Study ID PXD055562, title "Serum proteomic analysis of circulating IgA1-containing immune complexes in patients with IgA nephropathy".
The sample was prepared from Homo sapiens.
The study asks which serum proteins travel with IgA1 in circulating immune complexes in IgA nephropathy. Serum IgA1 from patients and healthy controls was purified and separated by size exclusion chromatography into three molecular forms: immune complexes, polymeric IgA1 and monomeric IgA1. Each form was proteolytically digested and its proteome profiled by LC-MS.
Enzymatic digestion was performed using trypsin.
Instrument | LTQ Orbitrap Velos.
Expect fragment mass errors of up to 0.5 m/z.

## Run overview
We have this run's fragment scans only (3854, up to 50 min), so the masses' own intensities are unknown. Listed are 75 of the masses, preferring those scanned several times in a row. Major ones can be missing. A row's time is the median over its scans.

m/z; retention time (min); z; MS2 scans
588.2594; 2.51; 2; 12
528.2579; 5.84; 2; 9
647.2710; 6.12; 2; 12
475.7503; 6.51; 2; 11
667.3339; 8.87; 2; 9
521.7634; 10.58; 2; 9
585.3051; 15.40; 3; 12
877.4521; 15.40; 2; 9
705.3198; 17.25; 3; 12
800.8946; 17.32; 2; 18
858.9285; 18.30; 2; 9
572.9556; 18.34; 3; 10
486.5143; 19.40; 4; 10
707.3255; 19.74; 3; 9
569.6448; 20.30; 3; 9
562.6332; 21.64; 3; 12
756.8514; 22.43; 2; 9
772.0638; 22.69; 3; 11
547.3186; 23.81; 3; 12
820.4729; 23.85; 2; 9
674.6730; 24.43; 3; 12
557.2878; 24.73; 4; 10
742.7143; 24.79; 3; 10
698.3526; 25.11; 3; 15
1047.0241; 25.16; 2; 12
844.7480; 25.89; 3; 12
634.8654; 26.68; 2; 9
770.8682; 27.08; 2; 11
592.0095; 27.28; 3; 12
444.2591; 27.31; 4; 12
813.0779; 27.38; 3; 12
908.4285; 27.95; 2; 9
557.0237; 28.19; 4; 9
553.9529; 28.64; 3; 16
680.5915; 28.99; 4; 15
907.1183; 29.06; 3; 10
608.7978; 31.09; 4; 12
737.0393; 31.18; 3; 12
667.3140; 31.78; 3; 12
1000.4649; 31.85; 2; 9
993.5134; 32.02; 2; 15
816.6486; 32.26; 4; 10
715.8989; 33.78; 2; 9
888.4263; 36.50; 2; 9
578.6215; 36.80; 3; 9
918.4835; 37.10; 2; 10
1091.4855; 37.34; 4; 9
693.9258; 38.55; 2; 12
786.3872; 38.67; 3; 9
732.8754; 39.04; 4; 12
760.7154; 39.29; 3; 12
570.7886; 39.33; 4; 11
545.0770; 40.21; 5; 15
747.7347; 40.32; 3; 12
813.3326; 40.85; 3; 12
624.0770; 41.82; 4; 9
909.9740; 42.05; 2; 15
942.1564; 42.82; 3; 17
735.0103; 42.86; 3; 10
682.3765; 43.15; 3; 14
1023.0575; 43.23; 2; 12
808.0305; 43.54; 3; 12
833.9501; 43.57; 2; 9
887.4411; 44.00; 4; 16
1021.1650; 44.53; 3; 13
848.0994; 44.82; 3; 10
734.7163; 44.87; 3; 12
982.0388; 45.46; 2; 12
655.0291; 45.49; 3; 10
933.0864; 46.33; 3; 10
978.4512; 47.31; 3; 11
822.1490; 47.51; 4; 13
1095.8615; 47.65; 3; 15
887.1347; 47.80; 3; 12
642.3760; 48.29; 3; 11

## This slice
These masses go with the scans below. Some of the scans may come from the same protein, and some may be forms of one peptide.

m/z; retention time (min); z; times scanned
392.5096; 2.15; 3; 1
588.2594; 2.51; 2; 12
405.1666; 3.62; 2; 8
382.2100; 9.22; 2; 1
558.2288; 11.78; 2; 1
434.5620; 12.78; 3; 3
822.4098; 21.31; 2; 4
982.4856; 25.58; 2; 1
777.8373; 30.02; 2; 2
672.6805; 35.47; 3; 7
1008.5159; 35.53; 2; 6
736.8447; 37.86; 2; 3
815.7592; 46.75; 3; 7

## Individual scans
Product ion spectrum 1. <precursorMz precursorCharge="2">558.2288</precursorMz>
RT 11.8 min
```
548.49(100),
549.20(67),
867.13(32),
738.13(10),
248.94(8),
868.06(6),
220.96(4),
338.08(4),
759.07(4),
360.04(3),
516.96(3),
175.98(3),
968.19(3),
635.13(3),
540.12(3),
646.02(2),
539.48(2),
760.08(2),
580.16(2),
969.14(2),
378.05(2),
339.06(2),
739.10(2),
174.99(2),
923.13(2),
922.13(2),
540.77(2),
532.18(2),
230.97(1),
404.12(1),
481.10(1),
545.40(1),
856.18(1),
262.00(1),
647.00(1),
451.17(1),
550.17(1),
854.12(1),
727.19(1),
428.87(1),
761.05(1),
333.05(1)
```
Likeliest peptide: FTECCQAADK 99%
Fragment assignments: 220.96 a(2)+, 248.94 b(2)+, 262.00 y(2)+, 333.05 y(3)+, 360.04 b(3)-H2O+, 549.20 precursor-H2O++, 635.13 y(6)+, 738.13 y(7)+, 739.10 y(7)+ 13C, 854.12 b(8)+, 867.13 y(8)+, 868.06 y(8)+ 13C, 968.19 y(9)+

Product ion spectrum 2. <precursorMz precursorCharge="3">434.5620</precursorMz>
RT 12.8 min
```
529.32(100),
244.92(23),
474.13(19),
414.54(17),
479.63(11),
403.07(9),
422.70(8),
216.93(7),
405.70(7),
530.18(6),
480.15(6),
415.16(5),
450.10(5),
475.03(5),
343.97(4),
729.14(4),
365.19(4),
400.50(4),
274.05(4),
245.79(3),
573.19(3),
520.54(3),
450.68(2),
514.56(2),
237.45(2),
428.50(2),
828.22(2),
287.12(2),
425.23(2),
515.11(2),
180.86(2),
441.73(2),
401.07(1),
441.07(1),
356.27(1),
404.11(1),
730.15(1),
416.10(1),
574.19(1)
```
Likeliest peptide: DEVKEQVAEVR 99%
Fragment assignments: 216.93 a(2)+, 244.92 b(2)+, 274.05 y(2)+, 343.97 b(3)+, 365.19 b(6)++, 403.07 y(3)+, 404.11 y(3)+ 13C, 405.70 b(7)-H2O++, 414.54 b(7)++, 450.10 b(8)++, 474.13 y(4)+, 475.03 y(4)+ 13C, 479.63 y(8)++, 514.56 b(9)++, 529.32 y(9)++, 573.19 y(5)+, 574.19 y(5)+ 13C, 729.14 b(6)+, 730.15 b(6)+ 13C

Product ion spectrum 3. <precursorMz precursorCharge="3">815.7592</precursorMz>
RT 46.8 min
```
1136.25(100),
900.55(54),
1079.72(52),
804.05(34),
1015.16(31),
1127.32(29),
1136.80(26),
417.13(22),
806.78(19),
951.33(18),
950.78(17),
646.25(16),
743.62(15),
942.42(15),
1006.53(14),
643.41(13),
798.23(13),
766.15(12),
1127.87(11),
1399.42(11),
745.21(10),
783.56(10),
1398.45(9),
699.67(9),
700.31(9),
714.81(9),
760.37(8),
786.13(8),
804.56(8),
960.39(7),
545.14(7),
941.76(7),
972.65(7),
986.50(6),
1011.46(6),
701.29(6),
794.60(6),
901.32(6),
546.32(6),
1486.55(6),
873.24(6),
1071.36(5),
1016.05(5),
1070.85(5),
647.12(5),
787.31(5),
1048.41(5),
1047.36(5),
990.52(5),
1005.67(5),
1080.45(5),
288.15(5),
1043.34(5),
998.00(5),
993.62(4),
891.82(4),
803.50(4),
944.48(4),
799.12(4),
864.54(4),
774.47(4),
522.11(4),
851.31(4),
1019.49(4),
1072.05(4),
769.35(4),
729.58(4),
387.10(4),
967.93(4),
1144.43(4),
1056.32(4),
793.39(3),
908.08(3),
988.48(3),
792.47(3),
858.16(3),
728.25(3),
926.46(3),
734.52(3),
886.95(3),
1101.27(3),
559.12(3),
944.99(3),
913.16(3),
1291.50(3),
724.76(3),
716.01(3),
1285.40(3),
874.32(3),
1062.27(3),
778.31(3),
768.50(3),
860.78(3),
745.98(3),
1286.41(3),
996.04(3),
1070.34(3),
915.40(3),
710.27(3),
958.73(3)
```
Likeliest peptide: QTLSEQVQEELLSSQVTQELR 90%
Fragment assignments: 288.15 y(2)+, 417.13 y(3)+, 545.14 y(4)+, 559.12 b(5)+, 643.41 b(11)++, 646.25 y(5)+, 647.12 y(5)+ 13C, 699.67 b(12)++, 743.62 b(13)++, 745.21 y(6)+, 766.15 y(13)++, 786.13 b(7)+, 873.24 y(7)+, 874.32 y(7)+ 13C, 900.55 b(16)++, 951.33 b(17)++, 960.39 y(8)+, 1015.16 b(18)++, 1043.34 b(9)+, 1047.36 y(9)+, 1079.72 b(19)++, 1136.25 b(20)++, 1285.40 b(11)+, 1286.41 b(11)+ 13C, 1398.45 b(12)+

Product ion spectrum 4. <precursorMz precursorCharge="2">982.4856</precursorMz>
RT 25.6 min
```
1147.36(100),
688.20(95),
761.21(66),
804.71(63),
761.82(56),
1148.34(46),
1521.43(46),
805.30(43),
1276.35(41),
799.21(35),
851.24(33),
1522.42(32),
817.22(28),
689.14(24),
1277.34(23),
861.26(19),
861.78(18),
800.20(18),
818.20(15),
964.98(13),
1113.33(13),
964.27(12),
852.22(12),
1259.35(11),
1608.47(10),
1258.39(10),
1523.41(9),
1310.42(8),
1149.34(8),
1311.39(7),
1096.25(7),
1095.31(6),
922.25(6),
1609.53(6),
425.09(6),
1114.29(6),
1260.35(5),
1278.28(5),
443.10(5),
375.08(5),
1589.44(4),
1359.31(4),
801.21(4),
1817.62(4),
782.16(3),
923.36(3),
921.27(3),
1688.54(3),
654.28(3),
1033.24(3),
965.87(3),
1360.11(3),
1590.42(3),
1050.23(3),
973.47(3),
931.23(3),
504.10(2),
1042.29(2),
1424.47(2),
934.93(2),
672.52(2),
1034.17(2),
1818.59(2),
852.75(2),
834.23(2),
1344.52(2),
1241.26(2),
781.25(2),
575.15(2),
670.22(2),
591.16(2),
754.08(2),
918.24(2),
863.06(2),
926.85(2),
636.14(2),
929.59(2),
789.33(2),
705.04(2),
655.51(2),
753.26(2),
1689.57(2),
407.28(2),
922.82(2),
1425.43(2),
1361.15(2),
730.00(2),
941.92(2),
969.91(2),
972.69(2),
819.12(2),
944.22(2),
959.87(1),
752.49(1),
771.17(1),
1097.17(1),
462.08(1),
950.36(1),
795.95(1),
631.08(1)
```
Likeliest peptide: EILSPNYPQAYPSEVEK 99%
Fragment assignments: 375.08 y(3)+, 425.09 b(4)-H2O+, 443.10 b(4)+, 504.10 y(4)+, 654.28 b(6)+, 670.22 y(6)-H2O+, 688.20 y(6)+, 689.14 y(6)+ 13C, 761.21 y(13)++, 799.21 b(7)-H2O+, 804.71 y(14)++, 817.22 b(7)+, 818.20 b(7)+ 13C, 834.23 y(7)-NH3+, 851.24 y(7)+, 852.22 y(7)+ 13C, 861.26 y(15)++, 922.25 y(8)+, 973.47 precursor-H2O++, 1033.24 y(9)-NH3+, 1034.17 y(9)-NH3+ 13C, 1042.29 b(9)+, 1050.23 y(9)+, 1095.31 b(10)-H2O+, 1096.25 b(10)-NH3+, 1097.17 b(10)-NH3+ 13C, 1113.33 b(10)+, 1114.29 b(10)+ 13C, 1147.36 y(10)+, 1148.34 y(10)+ 13C, 1258.39 b(11)-H2O+, 1259.35 b(11)-NH3+, 1260.35 b(11)-NH3+ 13C, 1276.35 b(11)+, 1277.34 b(11)+ 13C, 1310.42 y(11)+, 1311.39 y(11)+ 13C, 1424.47 y(12)+, 1425.43 y(12)+ 13C, 1521.43 y(13)+, 1522.42 y(13)+ 13C, 1589.44 b(14)+, 1590.42 b(14)+ 13C, 1608.47 y(14)+, 1609.53 y(14)+ 13C, 1688.54 b(15)+, 1689.57 b(15)+ 13C, 1817.62 b(16)+, 1818.59 b(16)+ 13C

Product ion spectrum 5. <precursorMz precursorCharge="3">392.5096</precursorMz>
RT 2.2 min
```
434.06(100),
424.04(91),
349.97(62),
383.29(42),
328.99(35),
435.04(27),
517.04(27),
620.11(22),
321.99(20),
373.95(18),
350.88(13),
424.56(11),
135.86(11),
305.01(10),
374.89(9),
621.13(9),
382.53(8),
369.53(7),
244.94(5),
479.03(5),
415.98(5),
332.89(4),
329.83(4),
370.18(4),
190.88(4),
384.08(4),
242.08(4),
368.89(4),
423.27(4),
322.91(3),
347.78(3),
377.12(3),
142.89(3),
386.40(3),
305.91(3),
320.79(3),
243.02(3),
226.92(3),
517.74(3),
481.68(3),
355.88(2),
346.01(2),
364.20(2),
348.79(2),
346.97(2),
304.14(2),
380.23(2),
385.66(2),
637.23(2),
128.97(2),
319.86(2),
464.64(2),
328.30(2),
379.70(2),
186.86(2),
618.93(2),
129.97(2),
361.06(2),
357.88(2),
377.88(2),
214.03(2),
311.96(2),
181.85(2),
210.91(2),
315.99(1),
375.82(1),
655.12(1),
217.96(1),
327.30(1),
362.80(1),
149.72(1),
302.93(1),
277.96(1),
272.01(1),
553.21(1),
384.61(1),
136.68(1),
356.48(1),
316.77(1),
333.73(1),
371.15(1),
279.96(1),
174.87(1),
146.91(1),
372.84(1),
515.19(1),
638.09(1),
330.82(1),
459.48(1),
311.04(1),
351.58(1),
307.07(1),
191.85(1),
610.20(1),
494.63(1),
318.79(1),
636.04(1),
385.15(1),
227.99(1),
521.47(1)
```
Likeliest peptide: AAADPHECYAK 98%
Fragment assignments: 135.86 immonium Y, 328.99 b(4)+, 424.04 y(7)++, 481.68 y(8)++, 517.04 y(9)++

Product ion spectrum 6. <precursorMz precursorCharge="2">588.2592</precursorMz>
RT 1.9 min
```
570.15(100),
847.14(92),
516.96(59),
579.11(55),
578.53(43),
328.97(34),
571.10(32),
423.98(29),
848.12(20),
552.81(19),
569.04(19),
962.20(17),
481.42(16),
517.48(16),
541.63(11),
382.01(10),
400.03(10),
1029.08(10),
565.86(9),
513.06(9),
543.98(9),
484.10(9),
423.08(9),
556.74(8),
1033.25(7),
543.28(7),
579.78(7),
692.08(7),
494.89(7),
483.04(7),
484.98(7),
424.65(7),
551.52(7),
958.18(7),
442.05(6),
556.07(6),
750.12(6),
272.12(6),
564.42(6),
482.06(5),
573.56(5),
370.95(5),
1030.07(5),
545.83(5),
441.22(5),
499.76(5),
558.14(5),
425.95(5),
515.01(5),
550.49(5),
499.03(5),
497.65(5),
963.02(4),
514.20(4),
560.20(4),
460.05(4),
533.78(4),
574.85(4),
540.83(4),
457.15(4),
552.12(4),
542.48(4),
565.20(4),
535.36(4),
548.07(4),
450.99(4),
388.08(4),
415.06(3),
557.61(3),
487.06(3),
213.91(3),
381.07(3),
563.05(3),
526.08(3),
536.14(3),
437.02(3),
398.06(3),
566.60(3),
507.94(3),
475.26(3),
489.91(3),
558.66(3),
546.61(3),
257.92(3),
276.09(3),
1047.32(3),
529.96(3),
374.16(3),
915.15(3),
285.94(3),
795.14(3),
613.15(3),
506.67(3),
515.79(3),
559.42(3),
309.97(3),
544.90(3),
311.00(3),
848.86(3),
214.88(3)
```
The same neutral mass as scan 5, in a different charge state and at about the same time. Shared peaks include that scan's b(4)+, y(7)++, y(8)++ and y(9)++.
Likeliest peptide: AAADPHECYAK 99%
Fragment assignments: 213.91 b(3)+, 328.97 b(4)+, 381.07 y(3)+, 423.98 y(7)++, 425.95 b(5)+, 481.42 y(8)++, 484.10 y(4)+, 516.96 y(9)++, 552.81 y(10)++, 563.05 b(6)+, 579.11 precursor-H2O++, 613.15 y(5)+, 692.08 b(7)+, 750.12 y(6)+, 795.14 b(8)+, 847.14 y(7)+, 848.12 y(7)+ 13C, 958.18 b(9)+, 962.20 y(8)+, 963.02 y(8)+ 13C, 1033.25 y(9)+

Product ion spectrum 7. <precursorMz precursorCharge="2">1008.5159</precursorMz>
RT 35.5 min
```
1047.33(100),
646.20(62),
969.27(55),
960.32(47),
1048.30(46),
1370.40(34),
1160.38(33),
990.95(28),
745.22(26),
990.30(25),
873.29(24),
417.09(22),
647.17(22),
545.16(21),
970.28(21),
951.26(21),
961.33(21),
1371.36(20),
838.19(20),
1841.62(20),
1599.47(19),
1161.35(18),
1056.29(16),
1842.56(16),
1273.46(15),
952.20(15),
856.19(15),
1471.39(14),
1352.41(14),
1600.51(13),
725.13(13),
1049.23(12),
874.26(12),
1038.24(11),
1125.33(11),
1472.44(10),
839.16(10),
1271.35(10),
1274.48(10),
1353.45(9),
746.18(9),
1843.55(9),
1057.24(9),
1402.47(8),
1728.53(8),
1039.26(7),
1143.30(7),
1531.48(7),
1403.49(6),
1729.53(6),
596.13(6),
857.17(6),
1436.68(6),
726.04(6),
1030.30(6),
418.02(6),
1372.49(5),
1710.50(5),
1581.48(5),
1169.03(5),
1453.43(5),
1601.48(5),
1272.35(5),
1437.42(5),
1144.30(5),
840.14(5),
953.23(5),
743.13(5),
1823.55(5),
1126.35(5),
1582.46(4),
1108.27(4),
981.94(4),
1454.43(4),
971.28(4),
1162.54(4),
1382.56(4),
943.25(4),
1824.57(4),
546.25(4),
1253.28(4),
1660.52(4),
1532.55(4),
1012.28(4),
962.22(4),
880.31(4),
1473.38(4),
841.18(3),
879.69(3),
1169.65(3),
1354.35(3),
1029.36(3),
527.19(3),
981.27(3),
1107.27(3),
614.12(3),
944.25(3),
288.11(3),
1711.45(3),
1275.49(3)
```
Relative to scan 3, the neutral mass is about 429.24 Da lighter. Shared peaks include that scan's y(2)+, y(3)+, y(4)+, y(5)+, y(6)+, y(7)+, y(8)+ and y(9)+. Moved by the same mass: scan 3's b(9)+ to 614.12 (b(5)+ here), b(11)+ to 856.19 (b(7)+ here), b(12)+ to 969.27 (b(8)+ here).
Likeliest peptide: EQVQEELLSSQVTQELR 99%
Fragment assignments: 288.11 y(2)+, 417.09 y(3)+, 418.02 y(3)+ 13C, 545.16 y(4)+, 546.25 y(4)+ 13C, 596.13 b(5)-H2O+, 614.12 b(5)+, 646.20 y(5)+, 647.17 y(5)+ 13C, 725.13 b(6)-H2O+, 743.13 b(6)+, 745.22 y(6)+, 746.18 y(6)+ 13C, 838.19 b(7)-H2O+, 856.19 b(7)+, 857.17 b(7)+ 13C, 873.29 y(7)+, 874.26 y(7)+ 13C, 943.25 y(8)-NH3+, 944.25 y(8)-NH3+ 13C, 951.26 b(8)-H2O+, 952.20 b(8)-H2O+ 13C, 960.32 y(8)+, 961.33 y(8)+ 13C, 969.27 b(8)+, 970.28 b(8)+ 13C, 1029.36 y(9)-H2O+, 1030.30 y(9)-NH3+, 1038.24 b(9)-H2O+, 1047.33 y(9)+, 1048.30 y(9)+ 13C, 1056.29 b(9)+, 1057.24 b(9)+ 13C, 1125.33 b(10)-H2O+, 1143.30 b(10)+, 1144.30 b(10)+ 13C, 1160.38 y(10)+, 1161.35 y(10)+ 13C, 1271.35 b(11)+, 1272.35 b(11)+ 13C, 1273.46 y(11)+, 1274.48 y(11)+ 13C, 1352.41 b(12)-H2O+, 1370.40 b(12)+, 1371.36 b(12)+ 13C, 1402.47 y(12)+, 1403.49 y(12)+ 13C, 1453.43 b(13)-H2O+, 1471.39 b(13)+, 1472.44 b(13)+ 13C, 1581.48 b(14)-H2O+, 1599.47 b(14)+, 1600.51 b(14)+ 13C, 1728.53 b(15)+, 1729.53 b(15)+ 13C, 1841.62 b(16)+, 1842.56 b(16)+ 13C

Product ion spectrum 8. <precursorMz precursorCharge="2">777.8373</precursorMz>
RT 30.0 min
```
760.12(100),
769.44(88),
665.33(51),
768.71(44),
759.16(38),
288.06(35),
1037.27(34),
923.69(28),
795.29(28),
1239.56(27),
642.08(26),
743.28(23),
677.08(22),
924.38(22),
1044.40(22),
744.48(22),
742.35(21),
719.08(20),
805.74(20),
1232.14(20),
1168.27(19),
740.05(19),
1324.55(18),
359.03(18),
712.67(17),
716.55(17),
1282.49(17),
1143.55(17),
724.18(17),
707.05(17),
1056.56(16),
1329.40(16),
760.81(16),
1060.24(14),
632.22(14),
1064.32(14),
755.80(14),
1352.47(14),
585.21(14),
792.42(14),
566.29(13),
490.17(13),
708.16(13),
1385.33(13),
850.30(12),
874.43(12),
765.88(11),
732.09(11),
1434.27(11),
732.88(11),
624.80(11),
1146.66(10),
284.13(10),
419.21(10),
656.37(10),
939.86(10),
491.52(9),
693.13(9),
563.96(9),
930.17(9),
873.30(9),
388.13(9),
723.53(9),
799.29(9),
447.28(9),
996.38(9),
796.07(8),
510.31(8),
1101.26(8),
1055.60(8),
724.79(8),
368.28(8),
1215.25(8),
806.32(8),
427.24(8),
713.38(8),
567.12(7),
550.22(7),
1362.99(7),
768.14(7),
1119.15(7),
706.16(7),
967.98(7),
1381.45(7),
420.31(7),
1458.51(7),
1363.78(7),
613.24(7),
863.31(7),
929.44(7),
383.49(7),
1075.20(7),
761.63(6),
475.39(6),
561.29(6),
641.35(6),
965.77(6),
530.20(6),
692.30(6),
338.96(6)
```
Likeliest peptide: GICDENGANDFMLR 99%
Fragment assignments: 288.06 y(2)+, 419.21 y(3)+, 490.17 a(5)+, 566.29 y(4)+, 632.22 b(6)+, 641.35 y(11)++, 760.12 b(8)+, 768.71 precursor-H2O++, 795.29 y(6)+, 1037.27 y(9)+, 1119.15 b(11)-NH3+

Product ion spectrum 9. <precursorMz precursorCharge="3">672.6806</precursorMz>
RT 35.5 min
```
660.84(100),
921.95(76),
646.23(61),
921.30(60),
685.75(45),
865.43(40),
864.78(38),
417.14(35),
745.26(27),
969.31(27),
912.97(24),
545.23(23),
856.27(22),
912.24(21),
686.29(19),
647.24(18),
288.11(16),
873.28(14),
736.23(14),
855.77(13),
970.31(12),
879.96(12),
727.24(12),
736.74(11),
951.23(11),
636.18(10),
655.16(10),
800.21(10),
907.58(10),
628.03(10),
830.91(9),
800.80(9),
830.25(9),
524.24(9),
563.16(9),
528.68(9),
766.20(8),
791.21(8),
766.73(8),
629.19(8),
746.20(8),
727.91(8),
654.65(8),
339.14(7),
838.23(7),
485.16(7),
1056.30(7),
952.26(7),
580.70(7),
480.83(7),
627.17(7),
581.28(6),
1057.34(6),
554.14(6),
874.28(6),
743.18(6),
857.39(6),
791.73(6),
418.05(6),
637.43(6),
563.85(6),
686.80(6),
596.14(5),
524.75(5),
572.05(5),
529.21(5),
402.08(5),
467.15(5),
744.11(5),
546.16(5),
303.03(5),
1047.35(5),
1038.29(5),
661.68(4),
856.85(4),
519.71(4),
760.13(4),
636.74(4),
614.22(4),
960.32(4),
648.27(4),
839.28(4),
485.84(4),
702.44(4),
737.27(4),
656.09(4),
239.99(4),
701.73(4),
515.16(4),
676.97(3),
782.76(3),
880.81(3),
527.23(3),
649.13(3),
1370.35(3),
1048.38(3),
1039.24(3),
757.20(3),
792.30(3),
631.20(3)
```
Same neutral mass as scan 7, at another charge and at about the same time. Shared peaks include that scan's y(2)+, y(3)+, y(4)+, y(5)+, y(6)+, y(7)+, y(8)+ and y(9)+.
Likeliest peptide: EQVQEELLSSQVTQELR 99%
Fragment assignments: 239.99 b(2)-H2O+, 288.11 y(2)+, 339.14 b(3)-H2O+, 417.14 y(3)+, 418.05 y(3)+ 13C, 467.15 b(4)-H2O+, 480.83 y(8)++, 485.16 b(4)+, 524.24 y(9)++, 527.23 y(4)-H2O+, 528.68 b(9)++, 545.23 y(4)+, 546.16 y(4)+ 13C, 563.16 b(10)-H2O++, 580.70 y(10)++, 596.14 b(5)-H2O+, 614.22 b(5)+, 636.18 b(11)++, 637.43 y(11)++, 646.23 y(5)+, 647.24 y(5)+ 13C, 685.75 b(12)++, 701.73 y(12)++, 727.24 b(13)-H2O++ or y(6)-H2O+, 736.23 b(13)++, 743.18 b(6)+, 745.26 y(6)+, 746.20 y(6)+ 13C, 766.20 y(13)++, 791.21 b(14)-H2O++, 800.21 b(14)++, 830.91 y(14)++, 855.77 b(15)-H2O++, 856.27 b(7)+, 864.78 b(15)++, 873.28 y(7)+, 874.28 y(7)+ 13C, 879.96 y(15)++, 912.24 b(16)-H2O++, 921.95 b(16)++, 960.32 y(8)+, 969.31 b(8)+, 970.31 b(8)+ 13C, 1047.35 y(9)+, 1048.38 y(9)+ 13C

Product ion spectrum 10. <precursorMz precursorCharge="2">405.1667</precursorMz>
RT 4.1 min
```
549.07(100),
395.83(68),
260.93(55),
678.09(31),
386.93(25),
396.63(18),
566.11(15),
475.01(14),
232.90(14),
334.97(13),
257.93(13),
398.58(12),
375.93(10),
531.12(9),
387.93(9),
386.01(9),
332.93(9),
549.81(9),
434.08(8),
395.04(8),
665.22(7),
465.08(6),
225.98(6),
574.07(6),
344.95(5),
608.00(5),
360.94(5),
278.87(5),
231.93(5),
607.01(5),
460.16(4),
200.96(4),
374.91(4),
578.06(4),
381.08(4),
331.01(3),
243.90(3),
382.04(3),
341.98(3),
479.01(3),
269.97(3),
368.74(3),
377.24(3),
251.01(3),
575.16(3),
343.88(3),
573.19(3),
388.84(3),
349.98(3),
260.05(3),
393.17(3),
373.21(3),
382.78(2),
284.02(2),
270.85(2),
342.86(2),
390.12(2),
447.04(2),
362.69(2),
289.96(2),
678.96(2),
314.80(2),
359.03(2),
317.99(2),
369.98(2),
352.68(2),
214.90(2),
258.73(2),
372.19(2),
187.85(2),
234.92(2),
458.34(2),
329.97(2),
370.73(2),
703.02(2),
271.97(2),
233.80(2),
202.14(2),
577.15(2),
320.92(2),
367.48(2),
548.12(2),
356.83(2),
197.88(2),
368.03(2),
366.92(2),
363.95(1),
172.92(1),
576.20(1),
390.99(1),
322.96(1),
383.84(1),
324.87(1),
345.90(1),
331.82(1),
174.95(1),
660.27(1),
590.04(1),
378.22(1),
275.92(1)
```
Likeliest peptide: MEDVCGR 99%
Fragment assignments: 231.93 y(2)+, 232.90 a(2)+, 260.93 b(2)+, 334.97 y(3)+, 375.93 b(3)+, 395.83 precursor-H2O++, 434.08 y(4)+, 475.01 b(4)+, 531.12 y(5)-H2O+, 549.07 y(5)+, 578.06 b(5)+, 678.09 y(6)+, 678.96 y(6)+ 13C

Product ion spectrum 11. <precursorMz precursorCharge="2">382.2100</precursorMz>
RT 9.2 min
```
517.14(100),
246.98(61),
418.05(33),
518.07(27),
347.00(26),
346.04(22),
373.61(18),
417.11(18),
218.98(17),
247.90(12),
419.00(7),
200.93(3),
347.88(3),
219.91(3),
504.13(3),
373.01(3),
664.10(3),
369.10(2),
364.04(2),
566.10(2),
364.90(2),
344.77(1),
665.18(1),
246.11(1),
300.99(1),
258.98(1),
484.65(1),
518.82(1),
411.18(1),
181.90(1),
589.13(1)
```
Likeliest peptide: VFVAGDR 98%
Fragment assignments: 218.98 a(2)+, 246.98 b(2)+, 346.04 b(3)+, 347.00 y(3)+, 373.01 precursor-H2O++, 417.11 b(4)+, 418.05 y(4)+, 419.00 y(4)+ 13C, 517.14 y(5)+, 518.07 y(5)+ 13C, 589.13 b(6)+, 664.10 y(6)+, 665.18 y(6)+ 13C

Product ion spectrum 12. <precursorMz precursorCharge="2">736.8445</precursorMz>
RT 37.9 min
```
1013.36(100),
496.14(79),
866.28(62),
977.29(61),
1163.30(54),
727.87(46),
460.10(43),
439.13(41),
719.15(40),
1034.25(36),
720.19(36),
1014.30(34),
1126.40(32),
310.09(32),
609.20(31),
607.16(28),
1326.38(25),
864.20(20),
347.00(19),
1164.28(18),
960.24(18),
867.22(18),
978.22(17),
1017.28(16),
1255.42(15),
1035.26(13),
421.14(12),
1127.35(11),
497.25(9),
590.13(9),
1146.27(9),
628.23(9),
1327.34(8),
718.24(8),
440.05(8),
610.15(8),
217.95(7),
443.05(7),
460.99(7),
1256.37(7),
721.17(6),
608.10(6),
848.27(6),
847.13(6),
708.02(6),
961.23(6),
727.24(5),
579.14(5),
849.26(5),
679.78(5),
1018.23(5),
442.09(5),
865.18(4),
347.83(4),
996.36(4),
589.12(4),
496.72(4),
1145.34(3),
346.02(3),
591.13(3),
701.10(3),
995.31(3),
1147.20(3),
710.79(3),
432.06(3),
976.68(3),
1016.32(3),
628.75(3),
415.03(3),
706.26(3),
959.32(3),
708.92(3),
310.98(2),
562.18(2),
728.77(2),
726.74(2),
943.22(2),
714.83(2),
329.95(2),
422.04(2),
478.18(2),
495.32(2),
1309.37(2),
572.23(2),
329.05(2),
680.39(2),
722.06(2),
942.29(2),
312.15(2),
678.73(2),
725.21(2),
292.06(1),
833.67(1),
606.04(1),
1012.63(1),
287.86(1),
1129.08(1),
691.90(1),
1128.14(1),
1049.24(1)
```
Likeliest peptide: NCELFEQLGEYK 99%
Fragment assignments: 217.95 b(2)+, 292.06 y(2)-H2O+, 310.09 y(2)+, 329.95 b(3)-NH3+, 347.00 b(3)+, 421.14 y(3)-H2O+, 432.06 a(4)+, 439.13 y(3)+, 440.05 y(3)+ 13C, 442.09 b(4)-H2O+, 443.05 b(4)-NH3+, 460.10 b(4)+, 460.99 b(4)+ 13C, 478.18 y(4)-H2O+, 496.14 y(4)+, 579.14 a(5)+, 589.12 b(5)-H2O+, 590.13 b(5)-NH3+, 607.16 b(5)+, 608.10 b(5)+ 13C, 609.20 y(5)+, 610.15 y(5)+ 13C, 628.23 y(10)++, 679.78 y(11)++, 718.24 b(6)-H2O+, 719.15 b(6)-NH3+, 727.87 precursor-H2O++, 847.13 b(7)-NH3+, 848.27 y(7)-H2O+, 864.20 b(7)+, 865.18 b(7)+ 13C, 866.28 y(7)+, 867.22 y(7)+ 13C, 959.32 b(8)-H2O+, 960.24 b(8)-NH3+, 961.23 b(8)-NH3+ 13C, 977.29 b(8)+, 978.22 b(8)+ 13C, 995.31 y(8)-H2O+, 996.36 y(8)-NH3+, 1013.36 y(8)+, 1014.30 y(8)+ 13C, 1016.32 b(9)-H2O+, 1017.28 b(9)-NH3+, 1018.23 b(9)-NH3+ 13C, 1034.25 b(9)+, 1035.26 b(9)+ 13C, 1126.40 y(9)+, 1127.35 y(9)+ 13C, 1145.34 b(10)-H2O+, 1146.27 b(10)-NH3+, 1147.20 b(10)-NH3+ 13C, 1163.30 b(10)+, 1164.28 b(10)+ 13C, 1255.42 y(10)+, 1256.37 y(10)+ 13C, 1309.37 b(11)-NH3+, 1326.38 b(11)+, 1327.34 b(11)+ 13C

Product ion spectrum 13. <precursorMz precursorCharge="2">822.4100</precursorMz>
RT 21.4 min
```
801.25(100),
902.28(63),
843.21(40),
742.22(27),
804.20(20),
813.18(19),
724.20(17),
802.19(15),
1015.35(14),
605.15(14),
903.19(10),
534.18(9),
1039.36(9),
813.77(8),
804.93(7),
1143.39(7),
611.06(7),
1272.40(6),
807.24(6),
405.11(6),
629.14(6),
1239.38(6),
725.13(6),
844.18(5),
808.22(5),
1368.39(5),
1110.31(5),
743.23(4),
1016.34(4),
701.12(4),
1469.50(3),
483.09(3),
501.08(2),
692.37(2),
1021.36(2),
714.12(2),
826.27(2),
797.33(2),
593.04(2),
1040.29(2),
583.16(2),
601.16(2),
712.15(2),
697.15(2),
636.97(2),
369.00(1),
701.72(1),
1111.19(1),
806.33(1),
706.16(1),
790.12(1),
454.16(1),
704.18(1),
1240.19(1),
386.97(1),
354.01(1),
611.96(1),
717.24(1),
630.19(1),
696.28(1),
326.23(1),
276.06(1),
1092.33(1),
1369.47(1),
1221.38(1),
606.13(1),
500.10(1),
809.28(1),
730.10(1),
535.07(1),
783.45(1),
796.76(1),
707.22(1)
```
Likeliest peptide: ELEEQLTPVAEETR 99%
Fragment assignments: 405.11 y(3)+, 483.09 b(4)-H2O+, 501.08 b(4)+, 534.18 y(4)+, 535.07 y(4)+ 13C, 605.15 y(5)+, 606.13 y(5)+ 13C, 611.06 b(5)-H2O+, 611.96 b(5)-H2O+ 13C, 629.14 b(5)+, 630.19 b(5)+ 13C, 692.37 y(12)-H2O++, 701.12 y(12)++, 704.18 y(6)+, 714.12 a(6)+, 724.20 b(6)-H2O+, 742.22 b(6)+, 743.23 b(6)+ 13C, 801.25 y(7)+, 802.19 y(7)+ 13C, 813.18 precursor-H2O++, 826.27 b(7)-NH3+, 843.21 b(7)+, 844.18 b(7)+ 13C, 902.28 y(8)+, 903.19 y(8)+ 13C, 1015.35 y(9)+, 1016.34 y(9)+ 13C, 1021.36 b(9)-H2O+, 1039.36 b(9)+, 1040.29 b(9)+ 13C, 1110.31 b(10)+, 1111.19 b(10)+ 13C, 1143.39 y(10)+, 1239.38 b(11)+, 1240.19 b(11)+ 13C, 1272.40 y(11)+, 1368.39 b(12)+, 1369.47 b(12)+ 13C, 1469.50 b(13)+

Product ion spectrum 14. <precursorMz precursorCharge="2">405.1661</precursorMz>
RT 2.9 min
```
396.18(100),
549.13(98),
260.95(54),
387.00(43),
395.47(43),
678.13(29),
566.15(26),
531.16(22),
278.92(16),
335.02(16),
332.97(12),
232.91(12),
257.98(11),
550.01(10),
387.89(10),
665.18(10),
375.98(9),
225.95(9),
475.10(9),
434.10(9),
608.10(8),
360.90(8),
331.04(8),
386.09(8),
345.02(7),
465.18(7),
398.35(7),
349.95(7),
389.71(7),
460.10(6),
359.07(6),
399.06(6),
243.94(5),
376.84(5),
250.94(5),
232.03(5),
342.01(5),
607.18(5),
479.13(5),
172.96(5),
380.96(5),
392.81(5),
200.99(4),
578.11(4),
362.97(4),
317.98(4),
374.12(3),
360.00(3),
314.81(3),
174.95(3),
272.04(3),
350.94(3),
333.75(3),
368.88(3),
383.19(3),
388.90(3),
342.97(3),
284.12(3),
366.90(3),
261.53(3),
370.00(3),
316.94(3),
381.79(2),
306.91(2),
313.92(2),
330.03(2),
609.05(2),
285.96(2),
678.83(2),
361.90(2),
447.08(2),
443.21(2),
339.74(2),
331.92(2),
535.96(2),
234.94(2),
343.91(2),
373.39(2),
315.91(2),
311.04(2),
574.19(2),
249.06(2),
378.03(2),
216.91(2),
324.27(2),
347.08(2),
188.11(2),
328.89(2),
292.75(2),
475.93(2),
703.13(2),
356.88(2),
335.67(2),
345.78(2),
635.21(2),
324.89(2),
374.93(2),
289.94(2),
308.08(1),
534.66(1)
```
The same precursor as scan 10. The peaks in common include scan 10's b(3)+, b(4)+, b(5)+, y(2)+, y(3)+, y(4)+, y(5)+ and y(6)+.
Likeliest peptide: MEDVCGR 98%
Fragment assignments: 174.95 y(1)+, 232.03 y(2)+, 232.91 a(2)+, 260.95 b(2)+, 317.98 y(3)-NH3+, 335.02 y(3)+, 375.98 b(3)+, 396.18 precursor-H2O++, 434.10 y(4)+, 475.10 b(4)+, 475.93 b(4)+ 13C, 531.16 y(5)-H2O+, 549.13 y(5)+, 550.01 y(5)+ 13C, 578.11 b(5)+, 678.13 y(6)+

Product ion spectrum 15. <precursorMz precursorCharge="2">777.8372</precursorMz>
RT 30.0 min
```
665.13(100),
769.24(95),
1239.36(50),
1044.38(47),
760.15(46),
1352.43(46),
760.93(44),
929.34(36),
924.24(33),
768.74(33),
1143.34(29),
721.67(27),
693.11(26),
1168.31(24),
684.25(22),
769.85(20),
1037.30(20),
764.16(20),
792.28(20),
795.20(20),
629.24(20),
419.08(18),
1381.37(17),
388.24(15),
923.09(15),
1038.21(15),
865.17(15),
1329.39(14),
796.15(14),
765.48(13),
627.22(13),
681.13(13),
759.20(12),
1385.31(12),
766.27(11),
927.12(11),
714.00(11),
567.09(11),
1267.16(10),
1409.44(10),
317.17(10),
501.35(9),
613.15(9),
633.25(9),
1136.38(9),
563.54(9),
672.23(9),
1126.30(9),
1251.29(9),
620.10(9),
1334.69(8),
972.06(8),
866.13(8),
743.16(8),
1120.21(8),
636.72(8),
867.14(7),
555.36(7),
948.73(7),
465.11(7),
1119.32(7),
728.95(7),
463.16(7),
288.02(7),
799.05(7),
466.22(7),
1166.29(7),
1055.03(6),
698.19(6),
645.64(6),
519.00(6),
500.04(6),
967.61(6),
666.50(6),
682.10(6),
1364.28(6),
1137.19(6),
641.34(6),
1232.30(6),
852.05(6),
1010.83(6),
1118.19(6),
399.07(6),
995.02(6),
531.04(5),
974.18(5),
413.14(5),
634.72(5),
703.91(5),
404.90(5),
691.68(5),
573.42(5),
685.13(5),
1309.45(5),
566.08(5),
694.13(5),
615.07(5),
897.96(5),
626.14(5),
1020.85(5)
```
Same precursor as scan 8 and at about the same time. Recurring here: scan 8's b(8)+, y(2)+, y(3)+, y(4)+, y(6)+ and y(9)+.
Likeliest peptide: GICDENGANDFMLR 99%
Fragment assignments: 288.02 y(2)+, 419.08 y(3)+, 500.04 b(5)-H2O+, 566.08 y(4)+, 615.07 b(6)-NH3+, 681.13 y(5)+, 682.10 y(5)+ 13C, 693.11 y(12)++, 743.16 b(8)-NH3+, 760.15 b(8)+, 768.74 precursor-H2O++, 795.20 y(6)+, 1037.30 y(9)+, 1038.21 y(9)+ 13C, 1118.19 b(11)-H2O+, 1119.32 b(11)-NH3+, 1136.38 b(11)+, 1137.19 b(11)+ 13C, 1166.29 y(10)+, 1239.36 a(12)+, 1352.43 a(13)+

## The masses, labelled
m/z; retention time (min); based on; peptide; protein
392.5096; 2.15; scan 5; AAADPHECYAK; ALB
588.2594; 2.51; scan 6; AAADPHECYAK; ALB
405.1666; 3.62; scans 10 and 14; MEDVCGR; APOE
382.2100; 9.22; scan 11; VFVAGDR; C1S
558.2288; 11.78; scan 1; FTECCQAADK; ALB
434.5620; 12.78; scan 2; DEVKEQVAEVR; APOE
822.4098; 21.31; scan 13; ELEEQLTPVAEETR; APOE
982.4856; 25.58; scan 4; EILSPNYPQAYPSEVEK; C1S
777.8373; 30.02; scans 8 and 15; GICDENGANDFMLR; VWF
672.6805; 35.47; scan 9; EQVQEELLSSQVTQELR; APOE
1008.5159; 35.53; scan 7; EQVQEELLSSQVTQELR; APOE
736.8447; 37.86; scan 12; NCELFEQLGEYK; ALB
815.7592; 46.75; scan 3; QTLSEQVQEELLSSQVTQELR; APOE

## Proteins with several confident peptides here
- Scans 1, 5, 6 and 12: 3 peptides of Albumin (ALB, P02768). These scans cover residues 189-198, 386-396 and 415-426 of its 609 residues.
- Scans 2, 3, 7, 9, 10, 13 and 14: 5 peptides of Apolipoprotein E (APOE, P02649). These scans cover residues 59-79, 95-108, 126-132 and 248-258 of its 317 residues.
- Scans 4 and 11: 2 peptides of Complement C1s subcomponent (C1S, P09871). These scans cover residues 22-38 and 239-245 of its 688 residues.